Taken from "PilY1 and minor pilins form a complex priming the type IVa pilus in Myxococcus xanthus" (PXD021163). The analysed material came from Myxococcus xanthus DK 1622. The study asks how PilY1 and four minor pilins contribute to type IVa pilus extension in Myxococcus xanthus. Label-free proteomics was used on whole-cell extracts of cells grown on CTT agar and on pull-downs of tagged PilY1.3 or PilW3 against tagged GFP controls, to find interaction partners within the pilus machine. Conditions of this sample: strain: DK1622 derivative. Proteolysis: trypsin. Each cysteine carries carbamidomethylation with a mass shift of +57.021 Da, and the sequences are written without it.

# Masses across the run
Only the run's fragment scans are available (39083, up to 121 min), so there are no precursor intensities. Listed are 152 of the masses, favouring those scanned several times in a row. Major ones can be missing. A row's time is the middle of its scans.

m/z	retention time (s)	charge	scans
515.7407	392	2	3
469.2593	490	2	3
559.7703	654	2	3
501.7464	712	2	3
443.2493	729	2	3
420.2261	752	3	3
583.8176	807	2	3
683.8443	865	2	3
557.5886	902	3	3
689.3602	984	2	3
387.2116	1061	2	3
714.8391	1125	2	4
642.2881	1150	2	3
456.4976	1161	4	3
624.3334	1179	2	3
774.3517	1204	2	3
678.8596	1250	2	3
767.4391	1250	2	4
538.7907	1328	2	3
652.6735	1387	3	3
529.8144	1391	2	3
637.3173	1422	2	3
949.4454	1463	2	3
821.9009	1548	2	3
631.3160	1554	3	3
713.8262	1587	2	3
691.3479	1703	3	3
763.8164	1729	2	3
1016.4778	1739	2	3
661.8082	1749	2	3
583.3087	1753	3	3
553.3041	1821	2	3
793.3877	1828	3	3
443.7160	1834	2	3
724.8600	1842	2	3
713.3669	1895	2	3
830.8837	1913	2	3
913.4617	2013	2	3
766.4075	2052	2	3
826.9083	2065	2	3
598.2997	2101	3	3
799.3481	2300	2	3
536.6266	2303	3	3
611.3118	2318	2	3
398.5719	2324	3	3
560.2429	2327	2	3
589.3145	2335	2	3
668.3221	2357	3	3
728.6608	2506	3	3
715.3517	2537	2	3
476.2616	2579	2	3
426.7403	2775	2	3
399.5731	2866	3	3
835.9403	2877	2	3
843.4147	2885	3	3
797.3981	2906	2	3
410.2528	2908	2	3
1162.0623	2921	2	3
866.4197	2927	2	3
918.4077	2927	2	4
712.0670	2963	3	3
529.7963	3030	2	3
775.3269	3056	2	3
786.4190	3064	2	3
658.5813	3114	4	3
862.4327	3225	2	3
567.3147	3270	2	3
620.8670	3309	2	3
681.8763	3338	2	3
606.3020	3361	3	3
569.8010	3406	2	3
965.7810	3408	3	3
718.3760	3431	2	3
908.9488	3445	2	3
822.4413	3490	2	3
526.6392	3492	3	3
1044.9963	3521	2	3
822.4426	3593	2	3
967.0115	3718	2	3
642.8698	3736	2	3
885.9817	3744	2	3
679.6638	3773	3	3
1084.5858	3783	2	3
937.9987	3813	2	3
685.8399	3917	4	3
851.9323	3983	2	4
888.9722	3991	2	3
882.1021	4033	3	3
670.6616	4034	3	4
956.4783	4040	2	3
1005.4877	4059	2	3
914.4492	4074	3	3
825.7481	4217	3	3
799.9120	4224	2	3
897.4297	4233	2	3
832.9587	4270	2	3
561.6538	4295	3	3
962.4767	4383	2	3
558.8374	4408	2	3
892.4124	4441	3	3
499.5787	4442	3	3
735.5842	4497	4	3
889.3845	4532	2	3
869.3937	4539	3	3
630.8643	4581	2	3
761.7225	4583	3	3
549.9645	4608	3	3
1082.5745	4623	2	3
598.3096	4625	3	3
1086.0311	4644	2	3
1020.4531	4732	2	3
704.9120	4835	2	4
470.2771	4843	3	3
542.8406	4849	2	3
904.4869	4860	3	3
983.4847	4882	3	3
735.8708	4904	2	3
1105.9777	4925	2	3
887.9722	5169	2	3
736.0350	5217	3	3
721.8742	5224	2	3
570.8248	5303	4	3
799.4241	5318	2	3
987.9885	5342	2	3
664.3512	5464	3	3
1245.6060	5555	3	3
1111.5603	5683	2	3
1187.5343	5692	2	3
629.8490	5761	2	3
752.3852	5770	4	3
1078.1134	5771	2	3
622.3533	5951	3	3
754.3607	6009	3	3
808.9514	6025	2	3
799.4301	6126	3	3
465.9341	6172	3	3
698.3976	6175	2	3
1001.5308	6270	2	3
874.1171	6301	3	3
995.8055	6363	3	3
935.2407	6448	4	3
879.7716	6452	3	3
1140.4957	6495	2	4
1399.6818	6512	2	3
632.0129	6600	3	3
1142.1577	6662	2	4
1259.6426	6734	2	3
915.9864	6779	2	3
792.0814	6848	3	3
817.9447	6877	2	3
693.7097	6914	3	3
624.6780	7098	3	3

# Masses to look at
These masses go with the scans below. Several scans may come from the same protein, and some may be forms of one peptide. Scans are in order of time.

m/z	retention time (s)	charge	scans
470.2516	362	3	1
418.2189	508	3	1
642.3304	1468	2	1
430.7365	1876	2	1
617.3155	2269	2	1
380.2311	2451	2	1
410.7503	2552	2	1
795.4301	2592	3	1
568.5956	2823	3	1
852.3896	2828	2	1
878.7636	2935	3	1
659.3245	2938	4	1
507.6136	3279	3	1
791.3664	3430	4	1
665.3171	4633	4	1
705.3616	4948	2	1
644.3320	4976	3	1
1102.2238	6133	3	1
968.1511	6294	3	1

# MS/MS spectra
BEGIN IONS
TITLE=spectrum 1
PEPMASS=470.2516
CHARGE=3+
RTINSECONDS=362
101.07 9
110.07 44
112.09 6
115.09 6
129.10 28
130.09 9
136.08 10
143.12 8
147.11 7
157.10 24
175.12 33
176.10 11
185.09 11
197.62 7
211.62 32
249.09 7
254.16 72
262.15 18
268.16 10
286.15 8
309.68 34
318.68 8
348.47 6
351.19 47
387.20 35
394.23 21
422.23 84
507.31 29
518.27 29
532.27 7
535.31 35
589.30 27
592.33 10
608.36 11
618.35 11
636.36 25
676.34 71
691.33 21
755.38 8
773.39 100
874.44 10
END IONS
Likeliest peptide: RGHAITPSASQQR, secure
Peak labels: 101.07 (imm Q); 110.07 (imm H); 112.09 (imm R-17); 157.10 (PS-28 internal); 175.12 (y1); 176.10 (b3^2); 185.09 (PS internal); 211.62 (b4^2); 268.16 (b5^2); 286.15 (y2-17); 309.68 (b6-18^2); 318.68 (b6^2); 351.19 (b3); 387.20 (y7^2); 394.23 (a4); 422.23 (b4); 507.31 (a5); 518.27 (y4); 535.31 (b5); 589.30 (y5); 608.36 (a6); 618.35 (b6-18); 636.36 (b6); 676.34 (y6); 755.38 (y7-18); 773.39 (y7); 874.44 (y8)

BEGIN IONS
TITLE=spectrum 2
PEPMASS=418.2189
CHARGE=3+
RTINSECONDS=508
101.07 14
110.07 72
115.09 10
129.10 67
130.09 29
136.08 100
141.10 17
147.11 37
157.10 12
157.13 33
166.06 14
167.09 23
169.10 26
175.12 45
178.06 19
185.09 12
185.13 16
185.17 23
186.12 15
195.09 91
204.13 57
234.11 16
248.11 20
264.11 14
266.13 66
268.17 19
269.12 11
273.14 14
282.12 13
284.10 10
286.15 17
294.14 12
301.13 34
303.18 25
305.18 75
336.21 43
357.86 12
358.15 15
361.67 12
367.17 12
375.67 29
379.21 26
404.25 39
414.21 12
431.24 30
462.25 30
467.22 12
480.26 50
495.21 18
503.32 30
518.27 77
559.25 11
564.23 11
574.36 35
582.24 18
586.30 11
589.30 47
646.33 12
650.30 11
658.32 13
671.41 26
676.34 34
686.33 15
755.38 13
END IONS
Relative to scan 1, this peptide measures about 156.10 Da lighter. Shared peaks include scan 1's y1, y4, y5 and y6. Shifted by that mass: that scan's b3 to 195.09 (b2 here), b4 to 266.13 (b3 here), b5 to 379.21 (b4 here), b6 to 480.26 (b5 here).
Likeliest peptide: GHAITPSASQQR, secure
Peak labels: 101.07 (imm Q); 110.07 (imm H); 167.09 (a2); 175.12 (y1); 195.09 (b2); 266.13 (b3); 286.15 (y2-17); 303.18 (y2); 379.21 (b4); 414.21 (y3-17); 431.24 (y3); 462.25 (b5-18); 480.26 (b5); 518.27 (y4); 589.30 (y5); 646.33 (b7-18); 658.32 (y6-18); 676.34 (y6); 755.38 (y7-18)

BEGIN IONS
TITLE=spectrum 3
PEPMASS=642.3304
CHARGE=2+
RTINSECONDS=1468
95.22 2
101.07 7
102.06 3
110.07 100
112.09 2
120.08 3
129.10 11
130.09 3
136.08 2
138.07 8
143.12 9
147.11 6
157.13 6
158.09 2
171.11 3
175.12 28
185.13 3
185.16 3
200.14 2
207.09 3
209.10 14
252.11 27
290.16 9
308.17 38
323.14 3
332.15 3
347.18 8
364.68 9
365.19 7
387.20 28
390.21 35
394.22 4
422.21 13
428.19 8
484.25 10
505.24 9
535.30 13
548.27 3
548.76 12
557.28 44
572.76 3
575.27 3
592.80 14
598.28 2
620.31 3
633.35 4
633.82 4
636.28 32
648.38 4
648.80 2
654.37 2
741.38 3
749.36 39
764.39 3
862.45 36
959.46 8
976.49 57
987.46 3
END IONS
Likeliest peptide: VAHNLIMDSQR, secure
Peak labels: 101.07 (imm Q); 110.07 (imm H); 112.09 (imm R-17); 143.12 (a2); 158.09 (y1-17); 171.11 (b2); 175.12 (y1); 209.10 (AH internal); 252.11 (HN internal); 290.16 (b3-18); 308.17 (b3); 323.14 (AHN internal); 365.19 (HNL internal); 390.21 (y3); 394.22 (a4); 422.21 (b4); 505.24 (y4); 535.30 (b5); 548.27 (y9-18^2); 548.76 (y9-17^2); 557.28 (y9^2); 592.80 (y10^2); 633.82 (precursor-17^2); 636.28 (y5); 648.38 (b6); 749.36 (y6); 862.45 (y7); 959.46 (y8-17); 976.49 (y8)

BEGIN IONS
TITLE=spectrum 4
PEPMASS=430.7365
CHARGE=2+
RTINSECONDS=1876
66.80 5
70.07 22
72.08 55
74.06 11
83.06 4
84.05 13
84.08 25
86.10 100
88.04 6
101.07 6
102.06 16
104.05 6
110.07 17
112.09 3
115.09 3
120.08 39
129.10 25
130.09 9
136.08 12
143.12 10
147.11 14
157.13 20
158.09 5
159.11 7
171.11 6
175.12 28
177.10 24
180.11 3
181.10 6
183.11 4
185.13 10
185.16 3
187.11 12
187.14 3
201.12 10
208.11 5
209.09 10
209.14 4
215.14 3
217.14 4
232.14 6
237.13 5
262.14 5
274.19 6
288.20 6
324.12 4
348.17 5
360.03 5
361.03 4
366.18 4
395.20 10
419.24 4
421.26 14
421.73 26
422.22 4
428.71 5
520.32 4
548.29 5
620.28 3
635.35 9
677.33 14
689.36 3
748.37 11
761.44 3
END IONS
Likeliest peptide: QPDVFVR, secure
Peak labels: 70.07 (imm P); 72.08 (imm V); 84.05 (imm Q-17); 88.04 (imm D); 101.07 (a1); 112.09 (imm R-17); 120.08 (imm F); 158.09 (y1-17); 175.12 (y1); 208.11 (b2-18); 209.09 (b2-17); 274.19 (y2); 324.12 (b3-17); 421.26 (y3); 421.73 (precursor-18^2); 422.22 (precursor-17^2); 520.32 (y4); 635.35 (y5)
Probable co-eluting peptide: LAEEMLR/2 at m/z 431.23, with 185.13 (b2); 288.20 (y2); 419.24 (y3); 548.29 (y4); 677.33 (y5); 748.37 (y6)

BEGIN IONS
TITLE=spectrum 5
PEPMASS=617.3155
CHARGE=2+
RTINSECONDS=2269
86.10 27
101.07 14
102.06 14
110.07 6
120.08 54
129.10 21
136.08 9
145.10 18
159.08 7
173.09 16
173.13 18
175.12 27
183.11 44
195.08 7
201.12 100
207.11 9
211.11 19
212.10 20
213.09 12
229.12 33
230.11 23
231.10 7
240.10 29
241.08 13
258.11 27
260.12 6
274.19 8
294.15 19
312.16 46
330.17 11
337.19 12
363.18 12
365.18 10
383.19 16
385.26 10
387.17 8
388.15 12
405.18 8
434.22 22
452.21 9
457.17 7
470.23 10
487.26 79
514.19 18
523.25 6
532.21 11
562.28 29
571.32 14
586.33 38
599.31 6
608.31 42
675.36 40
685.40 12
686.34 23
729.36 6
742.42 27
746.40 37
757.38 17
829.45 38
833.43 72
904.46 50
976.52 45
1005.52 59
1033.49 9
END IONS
Likeliest peptide: QEFSGVVPTGGR, secure
Peak labels: 101.07 (a1); 102.06 (imm E); 120.08 (imm F); 175.12 (y1); 230.11 (a2); 240.10 (b2-18); 241.08 (b2-17); 258.11 (b2); 387.17 (b3-18); 388.15 (b3-17); 405.18 (b3); 470.23 (y5-17); 487.26 (y5); 532.21 (b5-17); 586.33 (y6); 608.31 (precursor-18^2); 685.40 (y7); 742.42 (y8); 829.45 (y9); 976.52 (y10)

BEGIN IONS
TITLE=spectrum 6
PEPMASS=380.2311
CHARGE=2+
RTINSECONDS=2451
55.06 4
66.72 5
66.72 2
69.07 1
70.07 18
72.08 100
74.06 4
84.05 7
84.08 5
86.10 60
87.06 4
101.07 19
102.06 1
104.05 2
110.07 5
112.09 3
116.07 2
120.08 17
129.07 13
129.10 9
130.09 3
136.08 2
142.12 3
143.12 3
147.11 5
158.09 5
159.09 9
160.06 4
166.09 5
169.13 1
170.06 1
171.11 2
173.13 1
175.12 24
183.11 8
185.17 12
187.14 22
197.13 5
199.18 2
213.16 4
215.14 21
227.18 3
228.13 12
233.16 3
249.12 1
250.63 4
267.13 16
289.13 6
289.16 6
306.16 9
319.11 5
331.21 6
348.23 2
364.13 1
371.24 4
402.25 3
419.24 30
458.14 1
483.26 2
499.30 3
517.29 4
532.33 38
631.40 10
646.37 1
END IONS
Likeliest peptide: GAVLLMR, secure
Peak labels: 72.08 (imm V); 86.10 (imm L/I); 101.07 (a2); 104.05 (imm M); 112.09 (imm R-17); 129.07 (b2); 143.12 (AV-28 internal); 158.09 (y1-17); 171.11 (AV internal); 175.12 (y1); 185.17 (VL-28 internal); 199.18 (LL-28 internal); 213.16 (VL internal); 227.18 (LL internal); 228.13 (b3); 289.13 (y2-17); 306.16 (y2); 419.24 (y3); 532.33 (y4); 631.40 (y5)

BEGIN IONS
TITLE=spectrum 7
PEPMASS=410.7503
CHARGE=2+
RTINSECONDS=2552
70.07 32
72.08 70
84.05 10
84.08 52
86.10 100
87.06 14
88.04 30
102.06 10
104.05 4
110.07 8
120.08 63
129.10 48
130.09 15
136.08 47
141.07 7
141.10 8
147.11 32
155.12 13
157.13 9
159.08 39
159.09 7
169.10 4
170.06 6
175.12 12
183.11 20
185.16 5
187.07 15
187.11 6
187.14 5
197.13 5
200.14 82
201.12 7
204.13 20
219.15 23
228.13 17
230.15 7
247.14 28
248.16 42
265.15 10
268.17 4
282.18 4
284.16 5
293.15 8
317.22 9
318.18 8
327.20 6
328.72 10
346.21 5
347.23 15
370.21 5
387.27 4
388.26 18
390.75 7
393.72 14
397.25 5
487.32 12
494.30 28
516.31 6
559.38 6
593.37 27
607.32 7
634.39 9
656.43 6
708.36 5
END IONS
Likeliest peptide: NLVFVTK, secure
Peak labels: 72.08 (imm V); 84.08 (imm K-17); 86.10 (imm L/I); 87.06 (a1); 120.08 (imm F); 129.10 (y1-18); 130.09 (y1-17); 147.11 (y1); 183.11 (VT-18 internal); 200.14 (a2); 201.12 (VT internal); 219.15 (VF-28 internal); 228.13 (b2); 230.15 (y2-18); 247.14 (VF internal); 248.16 (y2); 327.20 (b3); 346.21 (VFV internal); 347.23 (y3); 494.30 (y4); 593.37 (y5)
Probable co-eluting peptide: DAFVALGK/2 at m/z 410.73, with 187.07 (b2); 204.13 (y2); 317.22 (y3); 388.26 (y4); 487.32 (y5); 634.39 (y6)

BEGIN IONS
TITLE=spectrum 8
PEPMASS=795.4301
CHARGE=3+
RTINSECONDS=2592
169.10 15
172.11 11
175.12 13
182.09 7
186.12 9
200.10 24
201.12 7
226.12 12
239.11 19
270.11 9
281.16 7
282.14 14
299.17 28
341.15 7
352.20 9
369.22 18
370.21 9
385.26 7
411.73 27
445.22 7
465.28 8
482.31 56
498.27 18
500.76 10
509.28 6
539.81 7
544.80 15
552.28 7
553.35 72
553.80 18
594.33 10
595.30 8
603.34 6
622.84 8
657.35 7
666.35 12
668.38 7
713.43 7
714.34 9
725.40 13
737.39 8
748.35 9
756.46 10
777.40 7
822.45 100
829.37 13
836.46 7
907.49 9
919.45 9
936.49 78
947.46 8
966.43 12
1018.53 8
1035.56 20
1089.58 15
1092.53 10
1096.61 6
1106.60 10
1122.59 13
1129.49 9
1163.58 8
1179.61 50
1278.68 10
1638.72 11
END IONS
Likeliest peptide: QAVAGKPAPASGAVGSVNPGDAPPLR, secure
Peak labels: 169.10 (PA internal); 172.11 (a2); 175.12 (y1); 182.09 (b2-18); 186.12 (GK internal); 200.10 (b2); 270.11 (PGD internal); 281.16 (b3-18); 282.14 (b3-17); 299.17 (b3); 341.15 (PGDA internal); 352.20 (b4-18); 370.21 (b4); 385.26 (y3); 411.73 (y8^2); 465.28 (y4-17); 482.31 (y4); 509.28 (b12-18^2); 544.80 (b13-18^2); 553.35 (y5); 553.80 (b13^2); 594.33 (b14-18^2); 603.34 (b14^2); 622.84 (b15-18^2); 666.35 (b16-18^2); 668.38 (y6); 725.40 (y7); 822.45 (y8); 936.49 (y9); 1018.53 (b12-17); 1035.56 (b12); 1089.58 (b13-17); 1106.60 (b13); 1122.59 (y11); 1179.61 (y12); 1278.68 (y13)

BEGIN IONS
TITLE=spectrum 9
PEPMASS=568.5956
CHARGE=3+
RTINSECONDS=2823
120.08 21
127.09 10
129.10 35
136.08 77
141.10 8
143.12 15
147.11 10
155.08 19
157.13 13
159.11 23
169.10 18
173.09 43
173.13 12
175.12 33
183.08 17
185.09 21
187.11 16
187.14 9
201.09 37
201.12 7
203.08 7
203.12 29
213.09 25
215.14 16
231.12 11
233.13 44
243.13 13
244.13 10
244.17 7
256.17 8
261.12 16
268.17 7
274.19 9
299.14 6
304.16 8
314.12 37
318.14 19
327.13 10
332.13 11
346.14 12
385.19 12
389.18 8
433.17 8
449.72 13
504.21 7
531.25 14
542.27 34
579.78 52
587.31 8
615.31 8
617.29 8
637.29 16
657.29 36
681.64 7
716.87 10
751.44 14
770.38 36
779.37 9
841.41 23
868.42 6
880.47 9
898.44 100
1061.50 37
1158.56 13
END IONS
Likeliest peptide: EAMVDPYGALDTHER, secure
Peak labels: 136.08 (imm Y); 173.09 (a2); 175.12 (y1); 183.08 (b2-18); 185.09 (DP-28 internal); 201.09 (b2); 203.08 (AM internal); 203.12 (MV-28 internal); 213.09 (DP internal); 231.12 (MV internal); 233.13 (PY-28 internal); 261.12 (PY internal); 304.16 (y2); 314.12 (b3-18); 318.14 (PYG internal); 332.13 (b3); 346.14 (MVD internal); 389.18 (PYGA internal); 433.17 (DPYG internal); 449.72 (y8^2); 531.25 (y9^2); 542.27 (y4); 579.78 (y10^2); 617.29 (PYGALD internal); 637.29 (y11^2); 657.29 (y5); 770.38 (y6); 841.41 (y7); 898.44 (y8); 1061.50 (y9); 1158.56 (y10)

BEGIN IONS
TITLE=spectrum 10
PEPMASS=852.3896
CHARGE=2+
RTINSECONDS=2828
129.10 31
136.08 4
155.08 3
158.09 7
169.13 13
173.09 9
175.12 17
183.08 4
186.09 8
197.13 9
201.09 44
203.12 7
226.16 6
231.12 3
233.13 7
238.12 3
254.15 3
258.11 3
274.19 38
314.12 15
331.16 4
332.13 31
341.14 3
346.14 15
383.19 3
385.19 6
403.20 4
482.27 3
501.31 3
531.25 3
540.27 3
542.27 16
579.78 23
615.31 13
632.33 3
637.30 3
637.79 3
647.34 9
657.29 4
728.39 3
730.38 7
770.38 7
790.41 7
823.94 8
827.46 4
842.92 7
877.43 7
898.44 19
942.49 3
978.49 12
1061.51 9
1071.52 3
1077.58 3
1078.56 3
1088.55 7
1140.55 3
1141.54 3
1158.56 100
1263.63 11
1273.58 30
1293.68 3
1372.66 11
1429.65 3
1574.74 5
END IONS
Same neutral mass as scan 9, in a different charge state and at about the same time. The peaks in common include that scan's y5, y6, y8, y9, y9^2, y10, y10^2 and y11^2.
Likeliest peptide: EAMVDPYGALDTHER, secure
Peak labels: 136.08 (imm Y); 158.09 (y1-17); 173.09 (a2); 175.12 (y1); 183.08 (b2-18); 201.09 (b2); 203.12 (MV-28 internal); 231.12 (MV internal); 314.12 (b3-18); 332.13 (b3); 346.14 (MVD internal); 531.25 (y9^2); 542.27 (y4); 579.78 (y10^2); 637.30 (y11^2); 657.29 (y5); 770.38 (y6); 898.44 (y8); 1061.51 (y9); 1140.55 (y10-18); 1141.54 (y10-17); 1158.56 (y10); 1273.58 (y11); 1372.66 (y12); 1574.74 (y14)
Probable co-eluting peptide: DGAPVGEVTSGTMGPTVK/2 at m/z 851.92, with 341.14 (b4); 501.31 (y5); 790.41 (y8); 978.49 (y10); 1263.63 (y13)

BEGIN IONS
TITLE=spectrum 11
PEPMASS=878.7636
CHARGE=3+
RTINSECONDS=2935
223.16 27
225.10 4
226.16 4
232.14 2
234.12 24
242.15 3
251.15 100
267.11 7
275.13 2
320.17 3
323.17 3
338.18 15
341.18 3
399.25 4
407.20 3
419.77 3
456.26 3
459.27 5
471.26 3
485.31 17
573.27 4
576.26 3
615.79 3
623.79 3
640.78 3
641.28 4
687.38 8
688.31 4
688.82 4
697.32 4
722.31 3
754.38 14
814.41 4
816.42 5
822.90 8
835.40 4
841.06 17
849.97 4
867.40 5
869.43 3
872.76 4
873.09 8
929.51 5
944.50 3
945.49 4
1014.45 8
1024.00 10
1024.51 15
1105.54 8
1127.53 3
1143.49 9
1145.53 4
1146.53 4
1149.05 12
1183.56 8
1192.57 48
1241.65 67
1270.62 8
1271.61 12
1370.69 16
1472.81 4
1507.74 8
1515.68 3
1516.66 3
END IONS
Likeliest peptide: LHSSYGTLMHHEPNTLEVENLGR, secure
Peak labels: 223.16 (a2); 225.10 (HS internal); 232.14 (y2); 251.15 (b2); 267.11 (HE internal); 275.13 (HH internal); 320.17 (b3-18); 338.18 (b3); 407.20 (b4-18); 456.26 (y8-18^2); 459.27 (y4); 623.79 (b11-18^2); 687.38 (y6); 688.31 (b12-18^2); 688.82 (b12-18^2+i); 697.32 (b12^2); 754.38 (y13^2); 814.41 (y14-17^2); 816.42 (y7); 822.90 (y14^2); 841.06 (y22^3); 872.76 (precursor-18^3); 873.09 (precursor-17^3); 929.51 (y8); 1024.00 (b18^2); 1105.54 (y19^2); 1127.53 (b10); 1145.53 (b20^2); 1149.05 (y20^2); 1183.56 (y21-18^2); 1192.57 (y21^2); 1241.65 (y11); 1370.69 (y12); 1507.74 (y13)

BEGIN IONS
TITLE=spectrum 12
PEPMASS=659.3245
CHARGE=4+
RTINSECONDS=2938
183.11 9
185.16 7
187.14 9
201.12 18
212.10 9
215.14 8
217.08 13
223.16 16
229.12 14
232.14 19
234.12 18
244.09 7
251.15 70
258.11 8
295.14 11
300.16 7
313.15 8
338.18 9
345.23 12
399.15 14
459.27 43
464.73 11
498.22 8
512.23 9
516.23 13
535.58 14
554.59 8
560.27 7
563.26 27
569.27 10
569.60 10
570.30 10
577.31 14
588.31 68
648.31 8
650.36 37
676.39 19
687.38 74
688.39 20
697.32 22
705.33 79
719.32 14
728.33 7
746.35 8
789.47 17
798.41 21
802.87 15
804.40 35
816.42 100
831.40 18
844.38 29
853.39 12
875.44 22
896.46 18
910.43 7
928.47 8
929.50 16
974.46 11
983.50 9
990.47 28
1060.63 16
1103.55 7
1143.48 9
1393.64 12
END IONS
The same neutral mass as scan 11, at another charge and at about the same time. The peaks in common include that scan's b2, b3, b12^2, y2, y4, y6, y7 and y8.
Likeliest peptide: LHSSYGTLMHHEPNTLEVENLGR, secure
Peak labels: 187.14 (TL-28 internal); 201.12 (EV-28 internal); 212.10 (PN internal); 215.14 (TL internal); 223.16 (a2); 229.12 (EV internal); 232.14 (y2); 244.09 (EN internal); 251.15 (b2); 295.14 (PNT-18 internal); 313.15 (PNT internal); 338.18 (b3); 345.23 (y3); 459.27 (y4); 535.58 (b14^3); 570.30 (y5-18); 588.31 (y5); 687.38 (y6); 697.32 (b12^2); 746.35 (b7); 798.41 (y7-18); 802.87 (b14^2); 816.42 (y7); 844.38 (b15-18^2); 853.39 (b15^2); 929.50 (y8); 974.46 (b17^2); 990.47 (b9); 1393.64 (b12)

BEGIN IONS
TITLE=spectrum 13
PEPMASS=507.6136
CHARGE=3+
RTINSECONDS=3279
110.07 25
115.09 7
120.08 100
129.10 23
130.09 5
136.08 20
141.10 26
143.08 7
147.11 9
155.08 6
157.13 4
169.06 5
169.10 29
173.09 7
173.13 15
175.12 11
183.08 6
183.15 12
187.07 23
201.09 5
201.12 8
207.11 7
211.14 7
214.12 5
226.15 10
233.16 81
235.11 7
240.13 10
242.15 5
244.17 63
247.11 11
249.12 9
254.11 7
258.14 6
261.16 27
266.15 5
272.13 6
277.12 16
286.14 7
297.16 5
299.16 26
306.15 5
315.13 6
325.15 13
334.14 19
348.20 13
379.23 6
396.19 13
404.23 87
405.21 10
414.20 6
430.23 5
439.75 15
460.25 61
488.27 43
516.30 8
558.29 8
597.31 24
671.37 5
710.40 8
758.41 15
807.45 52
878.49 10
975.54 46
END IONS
Likeliest peptide: LFEGVPAPLHPSTR, secure
Peak labels: 110.07 (imm H); 120.08 (imm F); 141.10 (PA-28 internal); 169.06 (EG-18 internal); 169.10 (PA internal); 175.12 (y1); 183.15 (PL-28 internal); 187.07 (EG internal); 211.14 (PL internal); 233.16 (a2); 249.12 (FE-28 internal); 261.16 (b2); 266.15 (PAP internal); 277.12 (FE internal); 286.14 (EGV internal); 299.16 (y5^2); 334.14 (FEG internal); 348.20 (PLH internal); 379.23 (PAPL internal); 404.23 (y7^2); 439.75 (y8^2); 460.25 (y4); 488.27 (y9^2); 516.30 (PAPLH internal); 597.31 (y5); 710.40 (y6); 807.45 (y7); 878.49 (y8); 975.54 (y9)
Probable co-eluting peptide: EAAAAYALSLQADPK/3 at m/z 506.93, with 147.11 (y1); 201.09 (b2); 244.17 (y2); 272.13 (b3); 414.20 (b5); 430.23 (y4); 558.29 (y5); 671.37 (y6); 758.41 (y7)

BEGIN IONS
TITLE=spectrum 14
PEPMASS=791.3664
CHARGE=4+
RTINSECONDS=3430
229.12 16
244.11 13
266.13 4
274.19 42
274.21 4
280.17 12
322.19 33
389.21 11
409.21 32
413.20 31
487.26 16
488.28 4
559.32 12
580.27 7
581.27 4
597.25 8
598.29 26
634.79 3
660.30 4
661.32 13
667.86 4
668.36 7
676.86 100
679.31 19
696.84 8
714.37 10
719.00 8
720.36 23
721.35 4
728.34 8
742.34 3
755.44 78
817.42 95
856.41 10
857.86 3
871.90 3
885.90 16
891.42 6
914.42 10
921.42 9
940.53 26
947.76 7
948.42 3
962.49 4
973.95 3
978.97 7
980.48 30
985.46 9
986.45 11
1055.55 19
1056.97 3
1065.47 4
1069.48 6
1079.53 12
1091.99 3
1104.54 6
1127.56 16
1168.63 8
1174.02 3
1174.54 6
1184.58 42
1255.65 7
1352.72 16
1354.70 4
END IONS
Likeliest peptide: AHLCDFREPQQTTADAHGFYPPTEAFR, probable
Peak labels: 266.13 (AHG internal); 322.19 (b3); 409.21 (y7^2); 597.25 (b5); 660.30 (b17^3); 661.32 (y11^2); 679.31 (b18^3); 696.84 (y12^2); 720.36 (y6); 728.34 (b19^3); 742.34 (b12^2); 817.42 (y7); 885.90 (b15^2); 921.42 (b16^2); 947.76 (b25^3); 980.48 (y8); 985.46 (y25^3); 1091.99 (b19^2); 1127.56 (y9); 1184.58 (y10)
Probable co-eluting peptide: EVPSLDGQPVAVDVR/2 at m/z 790.92, with 229.12 (b2); 274.19 (y2); 389.21 (y3); 413.20 (b4); 559.32 (y5); 755.44 (y7); 1055.55 (y10); 1168.63 (y11); 1352.72 (y13)

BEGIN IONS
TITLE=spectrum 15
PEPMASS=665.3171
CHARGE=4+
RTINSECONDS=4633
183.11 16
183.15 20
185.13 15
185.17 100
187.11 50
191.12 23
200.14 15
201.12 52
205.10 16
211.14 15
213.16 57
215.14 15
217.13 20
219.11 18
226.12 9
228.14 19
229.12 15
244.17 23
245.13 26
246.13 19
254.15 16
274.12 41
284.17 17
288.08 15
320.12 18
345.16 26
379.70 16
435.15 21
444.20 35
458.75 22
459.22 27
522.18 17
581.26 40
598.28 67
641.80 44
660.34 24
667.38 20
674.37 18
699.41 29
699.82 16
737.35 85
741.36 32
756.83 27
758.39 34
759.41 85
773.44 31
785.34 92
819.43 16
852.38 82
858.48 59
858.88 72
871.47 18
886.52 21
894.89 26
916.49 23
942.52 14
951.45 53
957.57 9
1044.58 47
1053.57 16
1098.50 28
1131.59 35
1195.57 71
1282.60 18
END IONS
Likeliest peptide: LVLNSACLAFGDDSPFVDGVHCHK, secure
Peak labels: 185.13 (LA internal); 185.17 (a2); 191.12 (AF-28 internal); 200.14 (LN-28 internal); 205.10 (FG internal); 213.16 (b2); 217.13 (PF-28 internal); 219.11 (AF internal); 228.14 (LN internal); 245.13 (PF internal); 246.13 (CL-28 internal); 274.12 (CL internal); 284.17 (y2); 288.08 (GDD internal); 320.12 (FGD internal); 345.16 (ACL internal); 435.15 (HCH internal); 444.20 (y3); 459.22 (PFVD internal); 581.26 (y4); 598.28 (y10^2); 641.80 (y11^2); 737.35 (y6); 741.36 (b7-17); 756.83 (y13^2); 758.39 (b7); 785.34 (y14^2); 852.38 (y7); 858.88 (y15^2); 871.47 (b8); 942.52 (b9); 951.45 (y8); 1098.50 (y9); 1195.57 (y10); 1282.60 (y11)

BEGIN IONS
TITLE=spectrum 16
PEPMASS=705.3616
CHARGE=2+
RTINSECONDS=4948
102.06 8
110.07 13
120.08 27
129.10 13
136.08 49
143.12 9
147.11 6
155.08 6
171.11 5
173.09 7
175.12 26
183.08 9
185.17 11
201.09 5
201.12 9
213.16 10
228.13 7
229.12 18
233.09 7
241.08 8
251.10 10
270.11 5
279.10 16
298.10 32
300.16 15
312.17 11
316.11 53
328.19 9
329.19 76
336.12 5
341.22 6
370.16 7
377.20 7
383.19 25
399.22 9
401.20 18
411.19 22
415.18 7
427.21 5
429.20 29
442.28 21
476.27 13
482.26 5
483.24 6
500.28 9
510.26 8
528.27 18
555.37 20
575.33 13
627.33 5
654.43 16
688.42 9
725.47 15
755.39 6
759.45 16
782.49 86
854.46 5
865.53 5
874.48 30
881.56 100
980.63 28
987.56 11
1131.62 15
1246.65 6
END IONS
Likeliest peptide: YDGSLDALVVAMR, secure
Peak labels: 136.08 (imm Y); 175.12 (y1); 251.10 (a2); 279.10 (b2); 300.16 (LDA internal); 336.12 (b3); 377.20 (y3); 399.22 (DALV internal); 476.27 (y4); 575.33 (y5); 688.42 (y6); 759.45 (y7); 874.48 (y8); 987.56 (y9); 1131.62 (y11); 1246.65 (y12)
Probable co-eluting peptide: EADLVVGAVLIPGR/2 at m/z 704.91, with 201.09 (b2); 316.11 (b3); 329.19 (y3); 429.20 (b4); 442.28 (y4); 528.27 (b5); 555.37 (y5); 627.33 (b6); 654.43 (y6); 725.47 (y7); 755.39 (b8); 782.49 (y8); 854.46 (b9); 881.56 (y9); 980.63 (y10)

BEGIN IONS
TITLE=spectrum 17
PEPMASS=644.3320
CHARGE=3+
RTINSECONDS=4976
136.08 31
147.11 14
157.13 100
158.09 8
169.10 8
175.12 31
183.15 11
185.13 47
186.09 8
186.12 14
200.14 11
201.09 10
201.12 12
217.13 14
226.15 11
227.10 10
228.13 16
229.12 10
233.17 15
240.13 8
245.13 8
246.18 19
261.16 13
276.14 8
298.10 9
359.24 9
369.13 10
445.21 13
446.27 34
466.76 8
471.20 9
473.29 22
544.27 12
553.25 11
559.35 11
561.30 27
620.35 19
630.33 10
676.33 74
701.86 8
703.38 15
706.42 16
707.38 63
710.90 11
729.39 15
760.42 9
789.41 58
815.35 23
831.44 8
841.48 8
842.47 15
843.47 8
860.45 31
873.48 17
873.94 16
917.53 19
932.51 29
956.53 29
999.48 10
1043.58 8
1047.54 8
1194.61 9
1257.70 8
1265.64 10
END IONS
Likeliest peptide: AILACHAFDPEFLAEVK, secure
Peak labels: 147.11 (y1); 157.13 (a2); 185.13 (b2); 246.18 (y2); 369.13 (ACH internal); 446.27 (y4); 466.76 (y8^2); 471.20 (HAFD internal); 559.35 (y5); 701.86 (y12^2); 706.42 (y6); 873.94 (y15^2); 932.51 (y8); 999.48 (b9); 1047.54 (y9); 1194.61 (y10); 1265.64 (y11)

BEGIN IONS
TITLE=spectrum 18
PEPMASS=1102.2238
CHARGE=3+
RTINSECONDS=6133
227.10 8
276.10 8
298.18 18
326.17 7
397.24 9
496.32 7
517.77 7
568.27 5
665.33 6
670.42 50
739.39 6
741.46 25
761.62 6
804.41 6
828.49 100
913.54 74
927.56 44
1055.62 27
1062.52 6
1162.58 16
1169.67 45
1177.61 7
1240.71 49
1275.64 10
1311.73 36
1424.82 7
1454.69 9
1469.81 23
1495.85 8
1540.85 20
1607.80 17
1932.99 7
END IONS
Likeliest peptide: QFKGFMTYLGDCPTYALAANQVSAPTALLR, probable
Peak labels: 670.42 (y6); 741.46 (y7); 828.49 (y8); 927.56 (y9); 1055.62 (y10); 1169.67 (y11); 1240.71 (y12); 1311.73 (y13); 1424.82 (y14); 1495.85 (y15)

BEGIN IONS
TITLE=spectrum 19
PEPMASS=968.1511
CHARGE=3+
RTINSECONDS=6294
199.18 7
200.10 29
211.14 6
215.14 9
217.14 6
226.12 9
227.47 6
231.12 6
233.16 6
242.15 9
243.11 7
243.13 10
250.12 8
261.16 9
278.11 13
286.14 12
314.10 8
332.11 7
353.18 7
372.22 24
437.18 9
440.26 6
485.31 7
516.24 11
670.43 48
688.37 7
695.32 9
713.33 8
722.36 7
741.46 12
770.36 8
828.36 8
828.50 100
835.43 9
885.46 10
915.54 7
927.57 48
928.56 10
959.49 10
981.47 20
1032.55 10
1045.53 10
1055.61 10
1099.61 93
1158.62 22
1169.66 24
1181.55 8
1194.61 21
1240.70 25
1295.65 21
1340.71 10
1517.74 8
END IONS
Likeliest peptide: GFMTYLGDCPTYALAANQVSAPTALLR picked at isotope +1, probable
Peak labels: 286.14 (LGD internal); 437.18 (b4); 670.43 (y6); 695.32 (b6-18); 713.33 (b6); 741.46 (y7); 770.36 (b7); 828.50 (y8); 927.57 (y9); 1055.61 (y10); 1169.66 (y11); 1240.70 (y12)

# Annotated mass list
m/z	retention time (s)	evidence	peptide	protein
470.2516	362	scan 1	RGHAITPSASQQR	Glycosyl transferase, group 2 family protein (Q1D3I6)
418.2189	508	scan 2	GHAITPSASQQR	Glycosyl transferase, group 2 family protein (Q1D3I6)
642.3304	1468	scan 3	VAHNLIMDSQR	Glycosyl transferase, group 2 family protein (Q1D3I6)
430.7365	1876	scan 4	QPDVFVR	Glycosyl transferase, group 2 family protein (Q1D3I6)
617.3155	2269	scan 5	QEFSGVVPTGGR	Glycosyl transferase, group 2 family protein (Q1D3I6)
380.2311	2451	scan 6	GAVLLMR	Glycosyl transferase, group 2 family protein (Q1D3I6)
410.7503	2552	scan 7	NLVFVTK	Glycosyl transferase, group 2 family protein (Q1D3I6)
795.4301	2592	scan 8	QAVAGKPAPASGAVGSVNPGDAPPLR	Glycosyl transferase, group 2 family protein (Q1D3I6)
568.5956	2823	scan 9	EAMVDPYGALDTHER	Glycosyl transferase, group 2 family protein (Q1D3I6)
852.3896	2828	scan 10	EAMVDPYGALDTHER	Glycosyl transferase, group 2 family protein (Q1D3I6)
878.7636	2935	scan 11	LHSSYGTLMHHEPNTLEVENLGR	Glycosyl transferase, group 2 family protein (Q1D3I6)
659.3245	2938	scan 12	LHSSYGTLMHHEPNTLEVENLGR	Glycosyl transferase, group 2 family protein (Q1D3I6)
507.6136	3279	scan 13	LFEGVPAPLHPSTR	Glycosyl transferase, group 2 family protein (Q1D3I6)
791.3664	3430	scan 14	AHLCDFREPQQTTADAHGFYPPTEAFR	Glycosyl transferase, group 2 family protein (Q1D3I6)
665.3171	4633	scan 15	LVLNSACLAFGDDSPFVDGVHCHK	Glycosyl transferase, group 2 family protein (Q1D3I6)
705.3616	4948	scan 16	YDGSLDALVVAMR	Glycosyl transferase, group 2 family protein (Q1D3I6)
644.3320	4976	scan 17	AILACHAFDPEFLAEVK	Glycosyl transferase, group 2 family protein (Q1D3I6)
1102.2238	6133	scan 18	QFKGFMTYLGDCPTYALAANQVSAPTALLR	Glycosyl transferase, group 2 family protein (Q1D3I6)
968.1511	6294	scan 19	GFMTYLGDCPTYALAANQVSAPTALLR picked at isotope +1	Glycosyl transferase, group 2 family protein (Q1D3I6)

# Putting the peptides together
- Scans 1, 2, 3, 4, 5, 6, 7, 8, 9, 10, 11, 12, 13, 14, 15, 16, 17, 18 and 19: 17 peptides of Glycosyl transferase, group 2 family protein (MXAN_4619, Q1D3I6). These scans cover residues 24-34, 66-92, 151-173, 239-245, 251-264, 273-289, 341-377, 526-537, 548-577, 621-633, 642-655, 665-679 and 726-751 of its 780 residues.